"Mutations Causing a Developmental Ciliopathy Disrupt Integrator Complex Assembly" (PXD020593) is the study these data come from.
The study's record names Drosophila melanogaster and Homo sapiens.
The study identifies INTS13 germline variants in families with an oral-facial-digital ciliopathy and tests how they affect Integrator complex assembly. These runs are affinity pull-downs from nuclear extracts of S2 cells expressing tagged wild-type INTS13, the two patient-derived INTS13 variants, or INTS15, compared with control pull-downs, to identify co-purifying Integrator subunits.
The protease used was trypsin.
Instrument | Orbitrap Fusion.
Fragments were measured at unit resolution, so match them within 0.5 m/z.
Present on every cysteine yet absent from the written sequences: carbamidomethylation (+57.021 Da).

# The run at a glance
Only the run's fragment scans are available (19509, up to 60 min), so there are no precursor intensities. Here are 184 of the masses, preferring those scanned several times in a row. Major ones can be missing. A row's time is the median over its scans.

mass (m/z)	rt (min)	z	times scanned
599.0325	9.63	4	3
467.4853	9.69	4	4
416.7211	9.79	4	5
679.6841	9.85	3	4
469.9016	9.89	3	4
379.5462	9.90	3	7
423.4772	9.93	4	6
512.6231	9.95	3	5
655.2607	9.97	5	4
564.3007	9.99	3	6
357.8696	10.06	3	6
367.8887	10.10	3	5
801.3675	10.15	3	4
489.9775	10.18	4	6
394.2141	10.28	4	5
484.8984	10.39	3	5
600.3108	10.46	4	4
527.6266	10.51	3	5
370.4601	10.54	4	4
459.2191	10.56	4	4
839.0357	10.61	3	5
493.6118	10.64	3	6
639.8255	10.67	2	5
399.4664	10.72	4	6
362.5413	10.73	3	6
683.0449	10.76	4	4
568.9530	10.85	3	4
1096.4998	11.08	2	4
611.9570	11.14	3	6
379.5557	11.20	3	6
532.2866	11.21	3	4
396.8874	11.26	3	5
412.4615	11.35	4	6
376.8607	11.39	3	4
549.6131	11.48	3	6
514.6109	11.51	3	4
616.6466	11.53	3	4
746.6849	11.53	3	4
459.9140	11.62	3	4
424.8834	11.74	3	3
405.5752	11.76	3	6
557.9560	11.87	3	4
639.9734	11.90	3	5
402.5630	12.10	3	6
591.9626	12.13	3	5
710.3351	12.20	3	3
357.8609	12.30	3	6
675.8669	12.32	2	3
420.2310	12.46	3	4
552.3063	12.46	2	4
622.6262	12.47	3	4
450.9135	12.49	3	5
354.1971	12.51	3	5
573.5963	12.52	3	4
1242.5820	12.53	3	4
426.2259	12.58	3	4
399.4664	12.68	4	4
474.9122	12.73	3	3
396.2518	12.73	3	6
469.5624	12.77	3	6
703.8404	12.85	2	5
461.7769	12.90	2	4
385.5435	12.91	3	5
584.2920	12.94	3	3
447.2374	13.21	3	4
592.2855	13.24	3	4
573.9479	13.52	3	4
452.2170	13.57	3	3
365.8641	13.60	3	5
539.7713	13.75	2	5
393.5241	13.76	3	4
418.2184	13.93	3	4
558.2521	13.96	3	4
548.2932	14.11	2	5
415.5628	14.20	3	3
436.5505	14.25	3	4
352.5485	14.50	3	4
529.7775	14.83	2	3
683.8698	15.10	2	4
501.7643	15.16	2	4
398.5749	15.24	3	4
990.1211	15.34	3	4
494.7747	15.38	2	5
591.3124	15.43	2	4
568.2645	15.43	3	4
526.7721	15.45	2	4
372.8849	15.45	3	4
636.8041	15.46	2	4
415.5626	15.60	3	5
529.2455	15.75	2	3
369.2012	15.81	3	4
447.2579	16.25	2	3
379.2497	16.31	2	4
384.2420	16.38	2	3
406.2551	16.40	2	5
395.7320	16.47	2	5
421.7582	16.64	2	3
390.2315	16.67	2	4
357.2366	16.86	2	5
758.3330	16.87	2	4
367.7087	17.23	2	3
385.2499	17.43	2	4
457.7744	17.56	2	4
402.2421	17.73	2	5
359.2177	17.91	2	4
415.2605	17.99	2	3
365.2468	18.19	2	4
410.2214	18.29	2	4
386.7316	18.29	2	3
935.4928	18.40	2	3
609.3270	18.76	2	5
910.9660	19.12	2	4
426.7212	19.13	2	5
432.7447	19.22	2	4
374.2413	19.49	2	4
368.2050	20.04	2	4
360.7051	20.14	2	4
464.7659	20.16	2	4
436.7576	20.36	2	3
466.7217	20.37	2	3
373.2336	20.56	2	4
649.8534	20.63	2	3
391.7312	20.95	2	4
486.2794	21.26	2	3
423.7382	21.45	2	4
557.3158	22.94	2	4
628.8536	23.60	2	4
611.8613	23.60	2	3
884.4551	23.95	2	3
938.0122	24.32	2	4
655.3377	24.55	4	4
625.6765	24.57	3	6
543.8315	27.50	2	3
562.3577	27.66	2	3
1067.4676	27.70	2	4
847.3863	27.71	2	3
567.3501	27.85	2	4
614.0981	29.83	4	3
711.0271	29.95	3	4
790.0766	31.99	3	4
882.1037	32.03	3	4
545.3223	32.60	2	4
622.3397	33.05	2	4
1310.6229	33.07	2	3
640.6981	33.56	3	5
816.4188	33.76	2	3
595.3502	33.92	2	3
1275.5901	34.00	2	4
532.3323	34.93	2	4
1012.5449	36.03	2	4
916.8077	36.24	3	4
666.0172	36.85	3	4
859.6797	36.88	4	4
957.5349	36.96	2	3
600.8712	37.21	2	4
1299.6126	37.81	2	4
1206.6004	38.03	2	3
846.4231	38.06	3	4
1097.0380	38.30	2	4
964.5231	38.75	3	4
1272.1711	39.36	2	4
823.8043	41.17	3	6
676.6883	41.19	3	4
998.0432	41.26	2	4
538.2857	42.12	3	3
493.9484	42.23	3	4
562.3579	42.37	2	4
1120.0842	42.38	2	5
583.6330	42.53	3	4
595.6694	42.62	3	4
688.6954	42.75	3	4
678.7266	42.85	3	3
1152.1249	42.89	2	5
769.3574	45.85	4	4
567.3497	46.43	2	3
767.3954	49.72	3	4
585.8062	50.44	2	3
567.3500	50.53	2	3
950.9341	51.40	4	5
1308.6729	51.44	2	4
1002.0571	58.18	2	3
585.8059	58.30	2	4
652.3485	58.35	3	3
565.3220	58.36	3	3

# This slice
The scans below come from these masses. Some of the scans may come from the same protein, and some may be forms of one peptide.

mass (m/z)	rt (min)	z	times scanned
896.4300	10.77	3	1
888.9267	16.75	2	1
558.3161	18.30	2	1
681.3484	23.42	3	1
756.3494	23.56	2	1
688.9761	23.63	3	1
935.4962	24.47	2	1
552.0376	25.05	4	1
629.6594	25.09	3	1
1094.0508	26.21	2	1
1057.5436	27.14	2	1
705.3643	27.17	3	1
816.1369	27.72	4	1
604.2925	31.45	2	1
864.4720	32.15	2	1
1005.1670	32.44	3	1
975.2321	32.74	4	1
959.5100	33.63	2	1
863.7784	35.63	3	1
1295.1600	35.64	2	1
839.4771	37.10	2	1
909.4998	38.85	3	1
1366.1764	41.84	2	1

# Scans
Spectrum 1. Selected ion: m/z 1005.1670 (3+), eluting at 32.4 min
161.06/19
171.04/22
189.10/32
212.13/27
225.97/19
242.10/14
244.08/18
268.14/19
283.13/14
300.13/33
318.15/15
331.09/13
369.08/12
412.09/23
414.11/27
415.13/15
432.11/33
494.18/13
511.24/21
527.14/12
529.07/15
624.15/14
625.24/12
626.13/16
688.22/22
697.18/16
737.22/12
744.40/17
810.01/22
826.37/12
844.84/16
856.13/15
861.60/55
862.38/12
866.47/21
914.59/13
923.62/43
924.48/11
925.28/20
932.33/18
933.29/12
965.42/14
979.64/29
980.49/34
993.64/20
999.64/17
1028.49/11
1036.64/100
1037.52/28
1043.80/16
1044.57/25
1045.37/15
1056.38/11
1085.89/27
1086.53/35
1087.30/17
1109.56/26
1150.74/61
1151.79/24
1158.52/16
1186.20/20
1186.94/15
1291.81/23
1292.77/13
Interpreted peaks:
688.22	y5
932.33	y7 +ED
1158.52	y9 +LI
744.40	y12++ +NNT
810.01	y13++ +M
866.47	y14++ +L
923.62	y15++ +N
980.49	y16++ +L
1036.64	y17++ +L
1086.53	y18++ +V
1150.74	y19++ +E
1186.20	y20++ +A
1291.81	y22++ +PN
861.60	y22+++
189.10	b2 +TS
318.15	b3 +E
432.11	b4 +N
529.07	b5 +P
1028.49	y8-NH3
171.04	b2-H2O
300.13	b3-H2O
414.11	b4-H2O
511.24	b5-H2O
626.13	b6-NH3
697.18	b7-NH3
826.37	b8-NH3
925.28	b9-NH3
161.06	a2
933.29	y7 13C
Leading candidate: TSENPNAEVLLNLMNNTLIEDREQQK [near certain, 99%]

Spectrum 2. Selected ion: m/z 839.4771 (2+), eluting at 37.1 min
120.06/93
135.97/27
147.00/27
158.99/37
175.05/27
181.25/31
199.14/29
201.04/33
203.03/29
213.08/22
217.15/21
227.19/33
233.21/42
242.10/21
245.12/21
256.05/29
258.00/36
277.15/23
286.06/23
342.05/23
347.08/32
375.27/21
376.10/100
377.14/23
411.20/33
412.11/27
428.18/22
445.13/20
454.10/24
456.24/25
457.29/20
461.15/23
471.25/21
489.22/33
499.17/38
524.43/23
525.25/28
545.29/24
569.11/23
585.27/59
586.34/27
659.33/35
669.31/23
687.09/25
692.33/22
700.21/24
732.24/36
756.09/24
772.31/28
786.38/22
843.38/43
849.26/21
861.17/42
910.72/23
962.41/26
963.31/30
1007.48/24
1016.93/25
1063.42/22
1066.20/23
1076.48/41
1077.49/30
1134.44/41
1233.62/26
Interpreted peaks:
147.00	y1 +K
375.27	y3 +VE
585.27	y5 +PL
849.26	y7 +YT
963.31	y8 +N
1076.48	y9 +L
376.10	b3 +IFD
489.22	b4 +L
669.31	y6-NH3
233.21	a2
461.15	a4
471.25	y4-NH3 or b4-H2O
120.06	Imm-F
135.97	Imm-Y
377.14	b3 13C
586.34	y5 13C
1077.49	y9 13C
Leading candidate: IFDLLLNYTPLVEK [near certain, 99%]

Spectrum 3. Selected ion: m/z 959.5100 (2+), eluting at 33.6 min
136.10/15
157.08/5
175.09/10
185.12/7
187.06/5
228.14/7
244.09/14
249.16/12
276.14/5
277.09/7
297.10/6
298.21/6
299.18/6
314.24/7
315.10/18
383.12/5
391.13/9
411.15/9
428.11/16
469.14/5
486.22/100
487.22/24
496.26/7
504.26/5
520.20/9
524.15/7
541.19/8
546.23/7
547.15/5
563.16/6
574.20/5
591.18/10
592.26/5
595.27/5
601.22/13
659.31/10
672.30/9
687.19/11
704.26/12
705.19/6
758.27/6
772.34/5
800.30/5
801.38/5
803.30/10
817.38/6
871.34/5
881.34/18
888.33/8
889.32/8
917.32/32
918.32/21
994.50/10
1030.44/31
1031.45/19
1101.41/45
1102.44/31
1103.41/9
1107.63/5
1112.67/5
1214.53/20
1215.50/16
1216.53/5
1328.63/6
Interpreted peaks:
175.09	y1 +R
276.14	y2 +T
486.22	y4 +PI
601.22	y5 +D
672.30	y6 +A
803.30	y7 +M
917.32	y8 +N
1030.44	y9 +I
1101.41	y10 +A
1214.53	y11 +L
277.09	b2 +YL
391.13	b3 +N
520.20	b4 +E
591.18	b5 +A
704.26	b6 +L
817.38	b7 +L
888.33	b8 +A
157.08	y1-H2O
469.14	y4-NH3
574.20	b5-NH3
687.19	b6-NH3
800.30	b7-NH3
871.34	b8-NH3
249.16	a2
563.16	a5
487.22	y4 13C
592.26	b5 13C
705.19	b6 13C
918.32	y8 13C
1031.45	y9 13C
1102.44	y10 13C
1215.50	y11 13C
Leading candidate: YLNEALLAINMADPITR [near certain, 99%]

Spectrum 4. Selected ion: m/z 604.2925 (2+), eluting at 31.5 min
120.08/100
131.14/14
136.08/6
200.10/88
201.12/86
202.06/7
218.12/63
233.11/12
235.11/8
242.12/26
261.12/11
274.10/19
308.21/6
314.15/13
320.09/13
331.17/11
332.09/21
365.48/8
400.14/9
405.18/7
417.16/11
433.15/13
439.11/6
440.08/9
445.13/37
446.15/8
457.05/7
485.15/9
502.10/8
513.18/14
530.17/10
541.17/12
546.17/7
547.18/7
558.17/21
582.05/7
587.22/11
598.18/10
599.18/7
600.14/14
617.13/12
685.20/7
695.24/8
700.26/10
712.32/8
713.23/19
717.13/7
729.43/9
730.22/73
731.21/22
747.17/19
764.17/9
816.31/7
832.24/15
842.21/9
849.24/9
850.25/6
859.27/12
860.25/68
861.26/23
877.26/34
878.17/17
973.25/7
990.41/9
Interpreted peaks:
218.12	y2 +QA
274.10	b2 +IC
445.13	b4 +GN
558.17	b5 +L
730.22	b7 +GD
990.41	b9 +FL
200.10	y2-H2O
541.17	b5-NH3
598.18	b6-NH3
712.32	b7-H2O
713.23	b7-NH3
859.27	b8-H2O
417.16	a4
530.17	a5
587.22	a6
331.17	y3 or b3
877.26	y8 or b8
120.08	Imm-F
446.15	b4 13C
731.21	b7 13C
Leading candidate: ICGNLGDFLQA [very likely, 95%]

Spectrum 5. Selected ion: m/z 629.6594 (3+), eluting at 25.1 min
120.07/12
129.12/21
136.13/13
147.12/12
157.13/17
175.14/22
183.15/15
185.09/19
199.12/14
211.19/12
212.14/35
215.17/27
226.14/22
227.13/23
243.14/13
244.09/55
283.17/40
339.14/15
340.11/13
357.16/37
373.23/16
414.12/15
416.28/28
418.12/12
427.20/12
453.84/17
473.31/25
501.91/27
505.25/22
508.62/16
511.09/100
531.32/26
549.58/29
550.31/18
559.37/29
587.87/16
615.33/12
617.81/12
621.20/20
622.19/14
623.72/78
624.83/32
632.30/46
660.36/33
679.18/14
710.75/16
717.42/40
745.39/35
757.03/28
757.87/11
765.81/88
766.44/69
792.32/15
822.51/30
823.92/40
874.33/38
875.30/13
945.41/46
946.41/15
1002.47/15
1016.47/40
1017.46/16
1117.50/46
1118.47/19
Interpreted peaks:
175.14	y1 +R
416.28	y3 +KL
531.32	y4 +D
632.30	y5 +T
745.39	y6 +L
874.33	y7 +E
945.41	y8 +A
473.31	y8++
1016.47	y9 +A
508.62	y9++
1117.50	y10 +T
559.37	y10++
660.36	y12++ +AM
717.42	y13++ +N
765.81	y14++ +P
511.09	y14+++
822.51	y15++ +L
244.09	b2 +QD
357.16	b3 +L
615.33	y5-NH3
757.03	y14-H2O++
339.14	b3-H2O
621.20	b6-H2O
427.20	b8-H2O++
373.23	y6++ or y10+++
623.72	p-H2O+++
875.30	y7 13C
946.41	y8 13C
1017.46	y9 13C
1118.47	y10 13C
Leading candidate: QDLPNAMTAAELTDKLR [near certain, 99%]

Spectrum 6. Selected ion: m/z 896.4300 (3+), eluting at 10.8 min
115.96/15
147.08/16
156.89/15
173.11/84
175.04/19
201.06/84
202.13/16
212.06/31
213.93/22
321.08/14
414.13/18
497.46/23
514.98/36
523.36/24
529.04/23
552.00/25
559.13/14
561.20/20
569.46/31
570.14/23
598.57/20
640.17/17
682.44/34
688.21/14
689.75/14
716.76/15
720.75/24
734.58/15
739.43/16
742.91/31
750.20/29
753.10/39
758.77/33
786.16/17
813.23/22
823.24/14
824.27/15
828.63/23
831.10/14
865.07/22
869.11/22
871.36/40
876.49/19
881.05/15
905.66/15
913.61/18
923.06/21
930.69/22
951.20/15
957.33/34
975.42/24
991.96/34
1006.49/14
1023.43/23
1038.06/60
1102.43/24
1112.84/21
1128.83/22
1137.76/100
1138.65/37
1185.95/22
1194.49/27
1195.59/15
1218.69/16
Interpreted peaks: no assignments
Leading candidate: no confident match

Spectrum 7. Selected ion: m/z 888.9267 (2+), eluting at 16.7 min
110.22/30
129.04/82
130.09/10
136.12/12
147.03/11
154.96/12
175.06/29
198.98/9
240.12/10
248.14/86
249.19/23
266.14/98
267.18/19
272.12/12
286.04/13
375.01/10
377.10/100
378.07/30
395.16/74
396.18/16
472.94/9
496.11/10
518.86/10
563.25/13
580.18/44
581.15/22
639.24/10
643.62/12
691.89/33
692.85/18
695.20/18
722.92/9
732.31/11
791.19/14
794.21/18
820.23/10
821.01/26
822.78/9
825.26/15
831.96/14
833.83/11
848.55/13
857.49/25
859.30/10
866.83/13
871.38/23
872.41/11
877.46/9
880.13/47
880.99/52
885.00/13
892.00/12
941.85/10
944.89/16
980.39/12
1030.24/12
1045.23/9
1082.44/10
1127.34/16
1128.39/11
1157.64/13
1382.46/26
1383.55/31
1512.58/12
Interpreted peaks:
175.06	y1 +R
580.18	y4 +NYQ
695.20	y5 +D
794.21	y6 +V
980.39	y7 +W
1127.34	y8 +F
1382.46	y11 +PGT
691.89	y11++
820.23	y13++ +KE
266.14	b2 +HK
395.16	b3 +E
1082.44	b9
286.04	y2-NH3
563.25	y4-NH3
248.14	b2-H2O
377.10	b3-H2O
880.13	p-H2O++
136.12	Imm-Y
378.07	b3-H2O 13C
396.18	b3 13C
581.15	y4 13C
1128.39	y8 13C
Leading candidate: HKEPGTFWVDNYQR [near certain, 99%]

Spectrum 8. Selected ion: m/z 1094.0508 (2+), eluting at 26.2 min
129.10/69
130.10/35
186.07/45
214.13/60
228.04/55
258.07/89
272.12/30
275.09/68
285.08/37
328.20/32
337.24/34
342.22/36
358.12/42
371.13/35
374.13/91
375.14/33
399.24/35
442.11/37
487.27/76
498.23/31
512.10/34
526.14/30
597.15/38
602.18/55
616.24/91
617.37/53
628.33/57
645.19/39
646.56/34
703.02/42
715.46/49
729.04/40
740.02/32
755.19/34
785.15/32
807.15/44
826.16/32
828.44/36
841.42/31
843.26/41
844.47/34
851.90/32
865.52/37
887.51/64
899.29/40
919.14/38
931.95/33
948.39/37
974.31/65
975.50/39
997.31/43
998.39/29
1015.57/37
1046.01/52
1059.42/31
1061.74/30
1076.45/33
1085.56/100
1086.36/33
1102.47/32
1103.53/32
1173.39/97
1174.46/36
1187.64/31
Interpreted peaks:
275.09	y2 +QK
374.13	y3 +V
487.27	y4 +I
616.24	y5 +E
715.46	y6 +V
843.26	y7 +Q
974.31	y8 +M
1102.47	y9 +Q
1173.39	y10 +A
214.13	b2 +VN
285.08	b3 +A
399.24	b4 +N
645.19	b6 +MD
512.10	b5-H2O
755.19	b7-H2O
186.07	a2
375.14	y3 13C
975.50	y8 13C
1174.46	y10 13C
Leading candidate: VNANMDQLQAQMQVEIVQK [near certain, 99%]

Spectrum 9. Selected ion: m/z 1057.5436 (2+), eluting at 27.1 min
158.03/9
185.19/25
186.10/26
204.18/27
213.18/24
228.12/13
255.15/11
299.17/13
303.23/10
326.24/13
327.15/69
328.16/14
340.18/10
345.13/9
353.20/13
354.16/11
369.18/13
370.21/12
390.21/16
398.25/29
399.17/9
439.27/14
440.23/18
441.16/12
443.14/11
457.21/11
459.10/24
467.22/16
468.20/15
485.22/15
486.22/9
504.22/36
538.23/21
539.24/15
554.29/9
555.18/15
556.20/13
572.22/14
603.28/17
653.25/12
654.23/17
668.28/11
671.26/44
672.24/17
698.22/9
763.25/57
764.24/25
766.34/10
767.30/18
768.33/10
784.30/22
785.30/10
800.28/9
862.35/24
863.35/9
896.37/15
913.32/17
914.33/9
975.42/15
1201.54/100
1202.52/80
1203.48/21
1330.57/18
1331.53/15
Interpreted peaks:
204.18	y2 +GK
303.23	y3 +V
390.21	y4 +S
504.22	y5 +N
603.28	y6 +V
763.25	y7 +C
862.35	y8 +V
975.42	y9 +L
1201.54	y11 +PE
1330.57	y12 +E
213.18	b2 +VL
327.15	b3 +N
398.25	b4 +A
485.22	b5 +S
556.20	b6 +A
671.26	b7 +D
784.30	b8 +I
913.32	b9 +E
186.10	y2-H2O
467.22	b5-H2O
538.23	b6-H2O
653.25	b7-H2O
654.23	b7-NH3
766.34	b8-H2O
767.30	b8-NH3
896.37	b9-NH3
185.19	a2
299.17	a3
457.21	a5
399.17	b4 13C
672.24	b7 13C
764.24	y7 13C
768.33	b8-NH3 13C
785.30	b8 13C
863.35	y8 13C
914.33	b9 13C
1202.52	y11 13C
1331.53	y12 13C
Leading candidate: VLNASADIEPELVCVNSVGK [near certain, 99%]

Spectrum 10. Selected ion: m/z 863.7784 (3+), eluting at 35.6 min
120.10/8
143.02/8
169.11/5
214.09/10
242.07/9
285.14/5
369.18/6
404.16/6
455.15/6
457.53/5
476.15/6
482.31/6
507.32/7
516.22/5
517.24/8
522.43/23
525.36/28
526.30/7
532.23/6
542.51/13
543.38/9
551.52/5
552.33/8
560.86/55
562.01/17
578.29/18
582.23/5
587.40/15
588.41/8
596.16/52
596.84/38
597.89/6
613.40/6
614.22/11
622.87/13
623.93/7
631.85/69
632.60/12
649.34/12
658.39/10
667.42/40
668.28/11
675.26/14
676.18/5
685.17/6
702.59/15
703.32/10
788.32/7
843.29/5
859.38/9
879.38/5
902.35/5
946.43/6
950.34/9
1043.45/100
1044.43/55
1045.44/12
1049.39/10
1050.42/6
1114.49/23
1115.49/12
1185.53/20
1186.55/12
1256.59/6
Interpreted peaks:
675.26	y6
788.32	y7 +I
859.38	y8 +A
946.43	y9 +S
1043.45	y10 +P
522.43	y10++
1114.49	y11 +A
1185.53	y12 +A
1256.59	y13 +A
404.16	b5
879.38	b10
950.34	b11 +A
1049.39	b12 +V
525.36	b12++
560.86	b13++ +A
596.16	b14++ +A
631.85	b15++ +A
667.42	b16++ +A
702.59	b17++ +A
242.07	b3-H2O
587.40	b14-H2O++
622.87	b15-H2O++
658.39	b16-H2O++
676.18	y6 13C
1044.43	y10 13C
1050.42	b12 13C
1115.49	y11 13C
1186.55	y12 13C
Leading candidate: ASTGSSSAMVAVAAAAAAAPSAILQDATK [near certain, 99%]

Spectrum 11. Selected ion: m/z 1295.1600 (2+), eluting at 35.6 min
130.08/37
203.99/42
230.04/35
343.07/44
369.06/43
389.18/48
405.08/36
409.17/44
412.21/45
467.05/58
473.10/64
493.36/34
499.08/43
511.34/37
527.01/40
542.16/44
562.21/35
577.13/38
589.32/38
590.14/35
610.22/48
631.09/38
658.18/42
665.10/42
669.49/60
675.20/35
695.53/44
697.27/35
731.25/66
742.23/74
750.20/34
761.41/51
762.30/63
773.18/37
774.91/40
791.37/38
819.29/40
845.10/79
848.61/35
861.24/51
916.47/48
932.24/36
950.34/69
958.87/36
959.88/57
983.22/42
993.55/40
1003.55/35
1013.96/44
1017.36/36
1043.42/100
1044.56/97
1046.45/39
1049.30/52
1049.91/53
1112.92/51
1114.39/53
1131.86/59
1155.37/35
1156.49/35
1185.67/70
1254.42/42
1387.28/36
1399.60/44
The same neutral mass as scan 10, in a different charge state and at about the same time. Recurring here: scan 10's b11, b12, y6, y10, y11 and y12.
Interpreted peaks:
562.21	y5
675.20	y6 +L
1043.42	y10
1114.39	y11 +A
1185.67	y12 +A
1049.91	y23++
950.34	b11
1049.30	b12 +V
473.10	b6-H2O
631.09	b8-H2O
861.24	b10-H2O
932.24	b11-H2O
Leading candidate: ASTGSSSAMVAVAAAAAAAPSAILQDATK [very likely, 90%]

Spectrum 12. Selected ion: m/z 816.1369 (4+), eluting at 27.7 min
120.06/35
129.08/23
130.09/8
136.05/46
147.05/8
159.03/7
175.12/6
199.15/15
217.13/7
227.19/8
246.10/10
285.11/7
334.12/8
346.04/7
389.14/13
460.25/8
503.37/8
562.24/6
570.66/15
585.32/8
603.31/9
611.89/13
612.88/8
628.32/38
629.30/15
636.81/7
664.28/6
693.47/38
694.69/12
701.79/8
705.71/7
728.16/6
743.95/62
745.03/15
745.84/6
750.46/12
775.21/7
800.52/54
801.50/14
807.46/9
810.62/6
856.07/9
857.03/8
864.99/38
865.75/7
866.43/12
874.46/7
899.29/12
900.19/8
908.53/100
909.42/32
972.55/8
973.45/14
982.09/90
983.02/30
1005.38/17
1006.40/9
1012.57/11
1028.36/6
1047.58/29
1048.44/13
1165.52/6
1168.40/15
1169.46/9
Interpreted peaks:
147.05	y1 +K
389.14	y5
460.25	y6 +A
628.32	y8 +PA
899.29	y10 +RD
1028.36	y11 +E
693.47	y14++ +EEV
743.95	y15++ +T
800.52	y16++ +I
864.99	y17++ +E
908.53	y18++ +S
982.09	y19++ +F
1047.58	y20++ +M
1012.57	y27+++
227.19	b2 +IL
775.21	b6
1005.38	b8 +DD
503.37	b8++
1168.40	b9 +Y
129.08	y1-H2O
856.07	y17-H2O++
199.15	a2
120.06	Imm-F
136.05	Imm-Y
900.19	y10 13C
1006.40	b8 13C
1169.46	b9 13C
Leading candidate: ILKEYQDDYMFSEITEEVERDPAAGGGAK [near certain, 99%]

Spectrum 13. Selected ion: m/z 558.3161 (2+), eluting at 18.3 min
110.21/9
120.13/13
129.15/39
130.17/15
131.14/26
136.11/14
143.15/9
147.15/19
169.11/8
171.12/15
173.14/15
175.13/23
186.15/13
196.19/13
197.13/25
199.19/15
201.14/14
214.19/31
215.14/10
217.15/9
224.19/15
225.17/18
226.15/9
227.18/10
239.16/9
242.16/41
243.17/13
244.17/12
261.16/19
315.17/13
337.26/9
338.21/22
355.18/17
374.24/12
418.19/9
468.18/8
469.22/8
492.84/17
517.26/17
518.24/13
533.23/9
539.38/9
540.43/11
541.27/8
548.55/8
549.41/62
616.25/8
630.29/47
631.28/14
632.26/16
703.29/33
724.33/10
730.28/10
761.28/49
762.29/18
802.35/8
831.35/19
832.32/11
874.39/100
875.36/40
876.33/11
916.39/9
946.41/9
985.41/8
Interpreted peaks:
147.15	y1 +K
261.16	y2 +N
374.24	y3 +I
630.29	y6 +AGQ
761.28	y7 +M
874.39	y8 +L
242.16	b2 +QL
355.18	b3 +L
129.15	y1-H2O
224.19	b2-H2O
225.17	b2-NH3
337.26	b3-H2O
338.21	b3-NH3
468.18	b4-H2O
469.22	b4-NH3
724.33	b7-H2O
214.19	a2
549.41	p-H2O++
631.28	y6 13C
762.29	y7 13C
875.36	y8 13C
Leading candidate: QLLMAGQINK [near certain, 99%]

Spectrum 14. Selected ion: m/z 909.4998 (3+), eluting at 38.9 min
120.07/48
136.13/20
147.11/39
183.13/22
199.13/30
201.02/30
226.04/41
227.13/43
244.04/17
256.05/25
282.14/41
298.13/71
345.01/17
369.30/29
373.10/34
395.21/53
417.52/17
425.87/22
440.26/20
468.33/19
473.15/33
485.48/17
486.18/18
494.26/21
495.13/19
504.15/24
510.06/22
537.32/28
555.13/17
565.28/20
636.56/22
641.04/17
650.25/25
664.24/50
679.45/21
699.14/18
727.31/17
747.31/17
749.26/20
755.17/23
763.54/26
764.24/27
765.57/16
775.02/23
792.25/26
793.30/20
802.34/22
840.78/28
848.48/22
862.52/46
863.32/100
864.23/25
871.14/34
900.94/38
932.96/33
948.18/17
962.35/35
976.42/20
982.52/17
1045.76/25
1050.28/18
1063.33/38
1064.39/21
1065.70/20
Interpreted peaks:
147.11	y1 +K
504.15	y4 +EVE
664.24	y5 +C
792.25	y6 +Q
863.32	y7 +A
976.42	y8 +L
1063.33	y9 +S
747.31	y13++
982.52	y17++
227.13	b2 +IL
298.13	b3 +A
369.30	b4 +A
650.25	b7 +PLA
763.54	b8 +L
862.52	b9 +V
486.18	y4-H2O
199.13	a2
932.96	y16++ or b18++
120.07	Imm-F
864.23	y7 13C
1064.39	y9 13C
Leading candidate: ILAAPLALVPQFLSTQSLAQCEVEK [near certain, 99%]

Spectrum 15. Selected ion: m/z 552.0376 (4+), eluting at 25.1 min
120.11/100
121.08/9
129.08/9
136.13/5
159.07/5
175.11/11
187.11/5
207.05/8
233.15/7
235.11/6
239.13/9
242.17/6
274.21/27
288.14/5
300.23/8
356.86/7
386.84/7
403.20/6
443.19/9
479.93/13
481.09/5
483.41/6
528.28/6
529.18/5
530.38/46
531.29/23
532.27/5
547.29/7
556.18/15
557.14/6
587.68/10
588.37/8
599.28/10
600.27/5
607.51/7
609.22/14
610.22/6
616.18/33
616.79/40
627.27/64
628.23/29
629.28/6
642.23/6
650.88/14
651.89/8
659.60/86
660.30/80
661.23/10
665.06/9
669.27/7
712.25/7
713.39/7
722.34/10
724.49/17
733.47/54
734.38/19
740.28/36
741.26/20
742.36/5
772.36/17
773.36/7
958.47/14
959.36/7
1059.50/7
Interpreted peaks:
175.11	y1 +R
274.21	y2 +V
403.20	y3 +E
772.36	y6 +IKQ
958.47	y8 +GE
479.93	y8++
1059.50	y9 +T
530.38	y9++
587.68	y10++ +D
616.79	y11++ +G
660.30	y12++ +S
733.47	y13++ +F
239.13	b2 +TH
443.19	b4 +GF
556.18	b5 +L
627.27	b6 +A
740.28	b7 +L
642.23	y5-NH3
724.49	y13-H2O++
609.22	b6-H2O
722.34	b7-H2O
528.28	a5
599.28	a6
120.11	Imm-F
557.14	b5 13C
610.22	b6-H2O 13C
628.23	b6 13C
741.26	b7 13C
773.36	y6 13C
959.36	y8 13C
Leading candidate: THGFLALFSGDTGEIKQEVR [near certain, 99%]

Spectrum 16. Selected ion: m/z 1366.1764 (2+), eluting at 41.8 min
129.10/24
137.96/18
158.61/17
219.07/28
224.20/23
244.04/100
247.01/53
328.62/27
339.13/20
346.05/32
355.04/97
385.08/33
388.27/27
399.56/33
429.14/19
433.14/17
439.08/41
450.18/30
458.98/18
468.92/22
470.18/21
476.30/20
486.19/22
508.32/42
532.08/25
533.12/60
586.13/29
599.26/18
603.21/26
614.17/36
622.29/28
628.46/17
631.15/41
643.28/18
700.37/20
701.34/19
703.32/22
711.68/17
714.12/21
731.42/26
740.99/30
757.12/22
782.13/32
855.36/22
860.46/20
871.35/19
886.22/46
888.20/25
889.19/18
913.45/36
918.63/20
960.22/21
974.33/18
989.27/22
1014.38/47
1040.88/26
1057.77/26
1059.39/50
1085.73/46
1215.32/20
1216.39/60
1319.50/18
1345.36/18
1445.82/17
Interpreted peaks:
244.04	y2 +PK
700.37	y7
886.22	y9 +GE
1014.38	y10 +Q
247.01	b2 +VF
346.05	b3 +V
532.08	b5 +GE
631.15	b6 +V
1059.39	b10
355.04	y3-NH3
385.08	b4-H2O
219.07	a2
603.21	a6
Leading candidate: VFVGEVVEEALDVMEAQGESGALQPK [very likely, 90%]

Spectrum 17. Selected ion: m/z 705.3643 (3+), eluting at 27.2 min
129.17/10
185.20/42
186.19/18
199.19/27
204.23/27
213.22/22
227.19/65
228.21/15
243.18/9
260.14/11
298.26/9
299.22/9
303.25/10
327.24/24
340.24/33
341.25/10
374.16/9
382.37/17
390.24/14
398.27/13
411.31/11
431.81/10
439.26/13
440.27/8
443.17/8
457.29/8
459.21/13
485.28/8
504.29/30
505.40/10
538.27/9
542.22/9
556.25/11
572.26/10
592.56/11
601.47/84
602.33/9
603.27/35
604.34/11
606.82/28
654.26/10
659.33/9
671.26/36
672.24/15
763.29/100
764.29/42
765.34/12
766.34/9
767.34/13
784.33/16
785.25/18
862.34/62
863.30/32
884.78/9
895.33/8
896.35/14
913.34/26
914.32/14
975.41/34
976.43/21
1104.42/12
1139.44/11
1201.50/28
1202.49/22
Same neutral mass as scan 9, in a different charge state and at about the same time. The peaks in common include that scan's y3, y4, y5, y6, y7, y8, y9 and y11.
Interpreted peaks:
303.25	y3 +VGK
390.24	y4 +S
504.29	y5 +N
603.27	y6 +V
763.29	y7 +C
862.34	y8 +V
431.81	y8++
975.41	y9 +L
1104.42	y10 +E
1201.50	y11 +P
601.47	y11++
213.22	b2 +VL
398.27	b4 +NA
485.28	b5 +S
556.25	b6 +A
671.26	b7 +D
784.33	b8 +I
913.34	b9 +E
1139.44	b11 +PE
538.27	b6-H2O
654.26	b7-NH3
767.34	b8-NH3
895.33	b9-H2O
896.35	b9-NH3
185.20	a2
457.29	b9++ or a5
505.40	y5 13C
604.34	y6 13C
672.24	b7 13C
764.29	y7 13C
863.30	y8 13C
914.32	b9 13C
976.43	y9 13C
1202.49	y11 13C
Leading candidate: VLNASADIEPELVCVNSVGK [near certain, 99%]

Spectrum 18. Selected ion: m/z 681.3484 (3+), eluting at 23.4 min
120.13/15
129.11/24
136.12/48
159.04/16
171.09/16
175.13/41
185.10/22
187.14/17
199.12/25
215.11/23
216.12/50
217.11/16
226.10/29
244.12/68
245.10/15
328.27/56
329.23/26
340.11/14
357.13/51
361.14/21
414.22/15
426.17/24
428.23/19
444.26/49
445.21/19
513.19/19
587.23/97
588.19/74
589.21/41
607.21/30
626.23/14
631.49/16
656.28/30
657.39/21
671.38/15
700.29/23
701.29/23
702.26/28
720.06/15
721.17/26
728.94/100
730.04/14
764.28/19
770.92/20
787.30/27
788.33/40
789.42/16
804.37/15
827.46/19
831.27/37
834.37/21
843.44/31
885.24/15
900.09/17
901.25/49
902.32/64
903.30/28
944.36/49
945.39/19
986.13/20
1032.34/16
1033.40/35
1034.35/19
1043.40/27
Interpreted peaks:
175.13	y1 +R
426.17	y3 +NH
702.26	y5 +LY
831.27	y6 +E
944.36	y7 +I
1043.40	y8 +V
728.94	y12++
764.28	y13++ +A
843.44	y15++ +AS
900.09	y16++ +L
244.12	b2 +NE
357.13	b3 +L
428.23	b4 +A
226.10	b2-H2O
340.11	b3-NH3
216.12	a2
136.12	Imm-Y
945.39	y7 13C
Leading candidate: NELASAPTSQVIELYNHR [near certain, 99%]

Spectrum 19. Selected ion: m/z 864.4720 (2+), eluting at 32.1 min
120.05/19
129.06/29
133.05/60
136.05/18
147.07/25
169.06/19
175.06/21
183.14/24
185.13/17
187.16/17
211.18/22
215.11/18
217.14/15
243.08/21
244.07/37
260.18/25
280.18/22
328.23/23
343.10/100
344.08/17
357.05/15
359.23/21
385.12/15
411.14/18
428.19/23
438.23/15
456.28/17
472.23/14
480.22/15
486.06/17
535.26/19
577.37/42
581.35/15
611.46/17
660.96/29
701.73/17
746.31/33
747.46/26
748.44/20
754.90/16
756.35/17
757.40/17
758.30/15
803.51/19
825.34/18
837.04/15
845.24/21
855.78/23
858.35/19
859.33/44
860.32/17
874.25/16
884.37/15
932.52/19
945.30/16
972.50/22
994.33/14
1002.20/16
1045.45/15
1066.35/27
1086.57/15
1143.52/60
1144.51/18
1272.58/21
Interpreted peaks:
147.07	y1 +K
260.18	y2 +L
359.23	y3 +V
472.23	y4 +L
746.31	y6 +CN
859.33	y7 +L
972.50	y8 +L
1086.57	y9 +N
1143.52	y10 +G
1272.58	y11 +E
215.11	b2 +VD
343.10	b3 +Q
456.28	b4 +I
756.35	b7 +EGN
129.06	y1-H2O
243.08	y2-NH3
438.23	b4-H2O
428.19	a4
860.32	y7 13C
1144.51	y10 13C
Leading candidate: VDQIEGNLLCNLVLK [near certain, 99%]

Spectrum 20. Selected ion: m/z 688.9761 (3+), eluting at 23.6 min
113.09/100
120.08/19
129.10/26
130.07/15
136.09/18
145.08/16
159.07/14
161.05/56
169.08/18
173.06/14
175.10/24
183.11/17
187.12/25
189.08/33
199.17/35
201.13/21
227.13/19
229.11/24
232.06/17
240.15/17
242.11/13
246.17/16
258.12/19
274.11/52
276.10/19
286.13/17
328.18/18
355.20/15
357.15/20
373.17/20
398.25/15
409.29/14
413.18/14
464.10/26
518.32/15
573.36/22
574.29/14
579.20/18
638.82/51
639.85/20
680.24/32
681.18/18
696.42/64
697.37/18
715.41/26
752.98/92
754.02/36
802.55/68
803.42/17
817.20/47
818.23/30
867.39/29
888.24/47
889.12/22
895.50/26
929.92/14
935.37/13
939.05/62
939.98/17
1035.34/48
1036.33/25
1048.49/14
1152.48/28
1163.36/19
Interpreted peaks:
175.10	y1 +R
464.10	y3 +CE
579.20	y4 +D
680.24	y5 +T
817.20	y6 +H
409.29	y6++
888.24	y7 +A
1035.34	y8 +F
518.32	y8++
1163.36	y9 +Q
638.82	y10++ +L
696.42	y11++ +D
752.98	y12++ +L
802.55	y13++ +V
867.39	y14++ +E
895.50	y15++ +G
939.05	y16++ +S
189.08	b2 +GM
276.10	b3 +S
573.36	y9-H2O++
161.05	a2
120.08	Imm-F
681.18	y5 13C
818.23	y6 13C
889.12	y7 13C
1036.33	y8 13C
Leading candidate: GMSGEVLDLQFAHTDCER [near certain, 99%]

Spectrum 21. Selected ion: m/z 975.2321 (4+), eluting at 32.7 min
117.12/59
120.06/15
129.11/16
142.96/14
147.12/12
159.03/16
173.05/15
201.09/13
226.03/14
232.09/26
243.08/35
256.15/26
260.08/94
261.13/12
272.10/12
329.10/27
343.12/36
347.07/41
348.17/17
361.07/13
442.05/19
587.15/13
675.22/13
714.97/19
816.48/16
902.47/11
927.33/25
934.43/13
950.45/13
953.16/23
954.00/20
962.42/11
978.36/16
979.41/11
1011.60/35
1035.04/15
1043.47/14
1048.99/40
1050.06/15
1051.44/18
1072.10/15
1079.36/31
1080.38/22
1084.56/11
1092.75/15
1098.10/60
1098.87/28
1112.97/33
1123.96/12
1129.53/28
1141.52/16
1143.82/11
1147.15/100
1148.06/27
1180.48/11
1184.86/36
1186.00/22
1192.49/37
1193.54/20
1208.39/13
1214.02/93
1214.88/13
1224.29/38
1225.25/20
Interpreted peaks:
147.12	y1 +K
260.08	y2 +I
675.22	y6
978.36	y9 +TSD
1079.36	y10 +T
1192.49	y11 +I
714.97	y13++ +HV
1224.29	y21++
816.48	y21+++
1048.99	y27+++
1098.10	y28+++ +F
1147.15	y29+++ +F
1184.86	y30+++ +L
347.07	b3 +VCS
243.08	y2-NH3
232.09	a2
120.06	Imm-F
159.03	Imm-W
979.41	y9 13C
1080.38	y10 13C
1193.54	y11 13C
Leading candidate: VCSLFFLDNINKPVEESYWQHVITTSDANTEIK [near certain, 99%]

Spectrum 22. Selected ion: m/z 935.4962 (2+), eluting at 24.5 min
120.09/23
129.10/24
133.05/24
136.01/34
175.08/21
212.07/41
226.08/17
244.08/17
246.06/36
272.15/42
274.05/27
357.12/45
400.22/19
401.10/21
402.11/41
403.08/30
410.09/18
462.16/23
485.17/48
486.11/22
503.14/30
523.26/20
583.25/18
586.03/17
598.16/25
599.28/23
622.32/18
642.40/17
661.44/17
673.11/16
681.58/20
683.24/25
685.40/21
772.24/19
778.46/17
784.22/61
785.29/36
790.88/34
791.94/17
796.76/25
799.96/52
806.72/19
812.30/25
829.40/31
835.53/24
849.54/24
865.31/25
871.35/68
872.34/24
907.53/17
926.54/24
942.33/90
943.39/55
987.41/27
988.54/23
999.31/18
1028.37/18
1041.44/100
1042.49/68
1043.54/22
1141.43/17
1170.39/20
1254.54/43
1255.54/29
Interpreted peaks:
175.08	y1 +R
272.15	y2 +P
400.22	y3 +Q
784.22	y7
871.35	y8 +S
942.33	y9 +A
1041.44	y10 +V
1254.54	y12 +NV
274.05	b2 +CL
402.11	b3 +Q
503.14	b4 +T
829.40	b7 +INV
999.31	b9 +VA
583.25	y5-NH3
485.17	b4-H2O
598.16	b5-H2O
812.30	b7-NH3
133.05	a1
246.06	a2
926.54	p-H2O++
785.29	y7 13C
872.34	y8 13C
943.39	y9 13C
1042.49	y10 13C
1255.54	y12 13C
Leading candidate: CLQTINVVASPSSLQPR [near certain, 99%]

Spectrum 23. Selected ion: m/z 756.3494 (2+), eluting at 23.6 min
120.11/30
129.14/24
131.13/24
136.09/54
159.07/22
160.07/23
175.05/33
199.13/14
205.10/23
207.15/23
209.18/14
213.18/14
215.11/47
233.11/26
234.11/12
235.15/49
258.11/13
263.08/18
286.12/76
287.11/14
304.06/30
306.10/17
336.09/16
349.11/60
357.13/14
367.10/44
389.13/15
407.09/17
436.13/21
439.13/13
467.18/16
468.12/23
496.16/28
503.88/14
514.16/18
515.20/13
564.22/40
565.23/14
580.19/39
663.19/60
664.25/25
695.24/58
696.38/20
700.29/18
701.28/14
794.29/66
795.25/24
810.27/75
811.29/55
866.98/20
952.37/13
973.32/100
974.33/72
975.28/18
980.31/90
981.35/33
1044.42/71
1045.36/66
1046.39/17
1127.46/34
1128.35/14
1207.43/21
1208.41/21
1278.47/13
Compared with scan 7, the neutral mass is about 265.15 Da lighter. The peaks in common include scan 7's y1, y4, y5, y6, y7 and y8.
Interpreted peaks:
175.05	y1 +R
580.19	y4 +NYQ
695.24	y5 +D
794.29	y6 +V
980.31	y7 +W
1127.46	y8 +F
564.22	y8++
1046.39	b9
286.12	y2-NH3
367.10	b4-H2O
514.16	b5-H2O
700.29	b6-H2O
199.13	a2
357.13	a4
120.11	Imm-F
136.09	Imm-Y
159.07	Imm-W
696.38	y5 13C
795.25	y6 13C
981.35	y7 13C
1128.35	y8 13C
Leading candidate: EPGTFWVDNYQR [near certain, 99%]

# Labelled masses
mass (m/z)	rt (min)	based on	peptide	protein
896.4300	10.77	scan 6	not assigned	-
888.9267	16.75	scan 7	HKEPGTFWVDNYQR	Rrp40
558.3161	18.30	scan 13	QLLMAGQINK	Ge-1
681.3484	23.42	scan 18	NELASAPTSQVIELYNHR	RE07060p (Q4QQC1)
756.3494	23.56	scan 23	EPGTFWVDNYQR	Rrp40
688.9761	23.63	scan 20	GMSGEVLDLQFAHTDCER	Ge-1
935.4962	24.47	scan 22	CLQTINVVASPSSLQPR	Ge-1
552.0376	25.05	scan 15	THGFLALFSGDTGEIKQEVR	rept
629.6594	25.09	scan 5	QDLPNAMTAAELTDKLR	Arf4
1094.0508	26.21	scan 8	VNANMDQLQAQMQVEIVQK	Ge-1
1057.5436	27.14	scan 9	VLNASADIEPELVCVNSVGK	Rrp40
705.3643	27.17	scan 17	VLNASADIEPELVCVNSVGK	Rrp40
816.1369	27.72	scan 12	ILKEYQDDYMFSEITEEVERDPAAGGGAK	rept
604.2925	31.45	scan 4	ICGNLGDFLQA	Rrp40
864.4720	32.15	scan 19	VDQIEGNLLCNLVLK	Ge-1
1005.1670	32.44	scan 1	TSENPNAEVLLNLMNNTLIEDREQQK	Ge-1
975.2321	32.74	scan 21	VCSLFFLDNINKPVEESYWQHVITTSDANTEIK	Ge-1
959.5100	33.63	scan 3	YLNEALLAINMADPITR	Ge-1
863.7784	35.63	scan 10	ASTGSSSAMVAVAAAAAAAPSAILQDATK	Ge-1
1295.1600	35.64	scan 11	ASTGSSSAMVAVAAAAAAAPSAILQDATK	Ge-1
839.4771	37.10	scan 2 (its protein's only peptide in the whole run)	IFDLLLNYTPLVEK	PolI (rests on one peptide)
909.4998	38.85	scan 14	ILAAPLALVPQFLSTQSLAQCEVEK	RE07060p (Q4QQC1)
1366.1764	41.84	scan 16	VFVGEVVEEALDVMEAQGESGALQPK	Taf11

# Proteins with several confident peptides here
- Scans 1, 3, 8, 10, 11, 13, 19, 20, 21 and 22: 9 peptides of Enhancer of mRNA-decapping protein 4 homolog (Ge-1, Q9VKK1, Drosophila melanogaster). These scans cover residues 185-202, 217-231, 362-394, 403-419, 598-626, 706-731, 1025-1043, 1224-1233 and 1293-1309 of its 1354 residues.
- Scans 4, 7, 9, 17 and 23: 4 peptides of Exosome complex component RRP40 (Rrp40, Q8IPX7, Drosophila melanogaster). These scans cover residues 49-62, 122-141 and 222-232 of its 232 residues.
- Scans 12 and 15: 2 peptides of RuvB-like helicase 2 (rept, Q9V3K3, Drosophila melanogaster). These scans cover residues 250-269 and 438-466 of its 481 residues.
- Scans 14 and 18: 2 peptides of RE07060p (Q4QQC1, Drosophila melanogaster). These scans cover residues 472-496 and 626-643 of its 870 residues.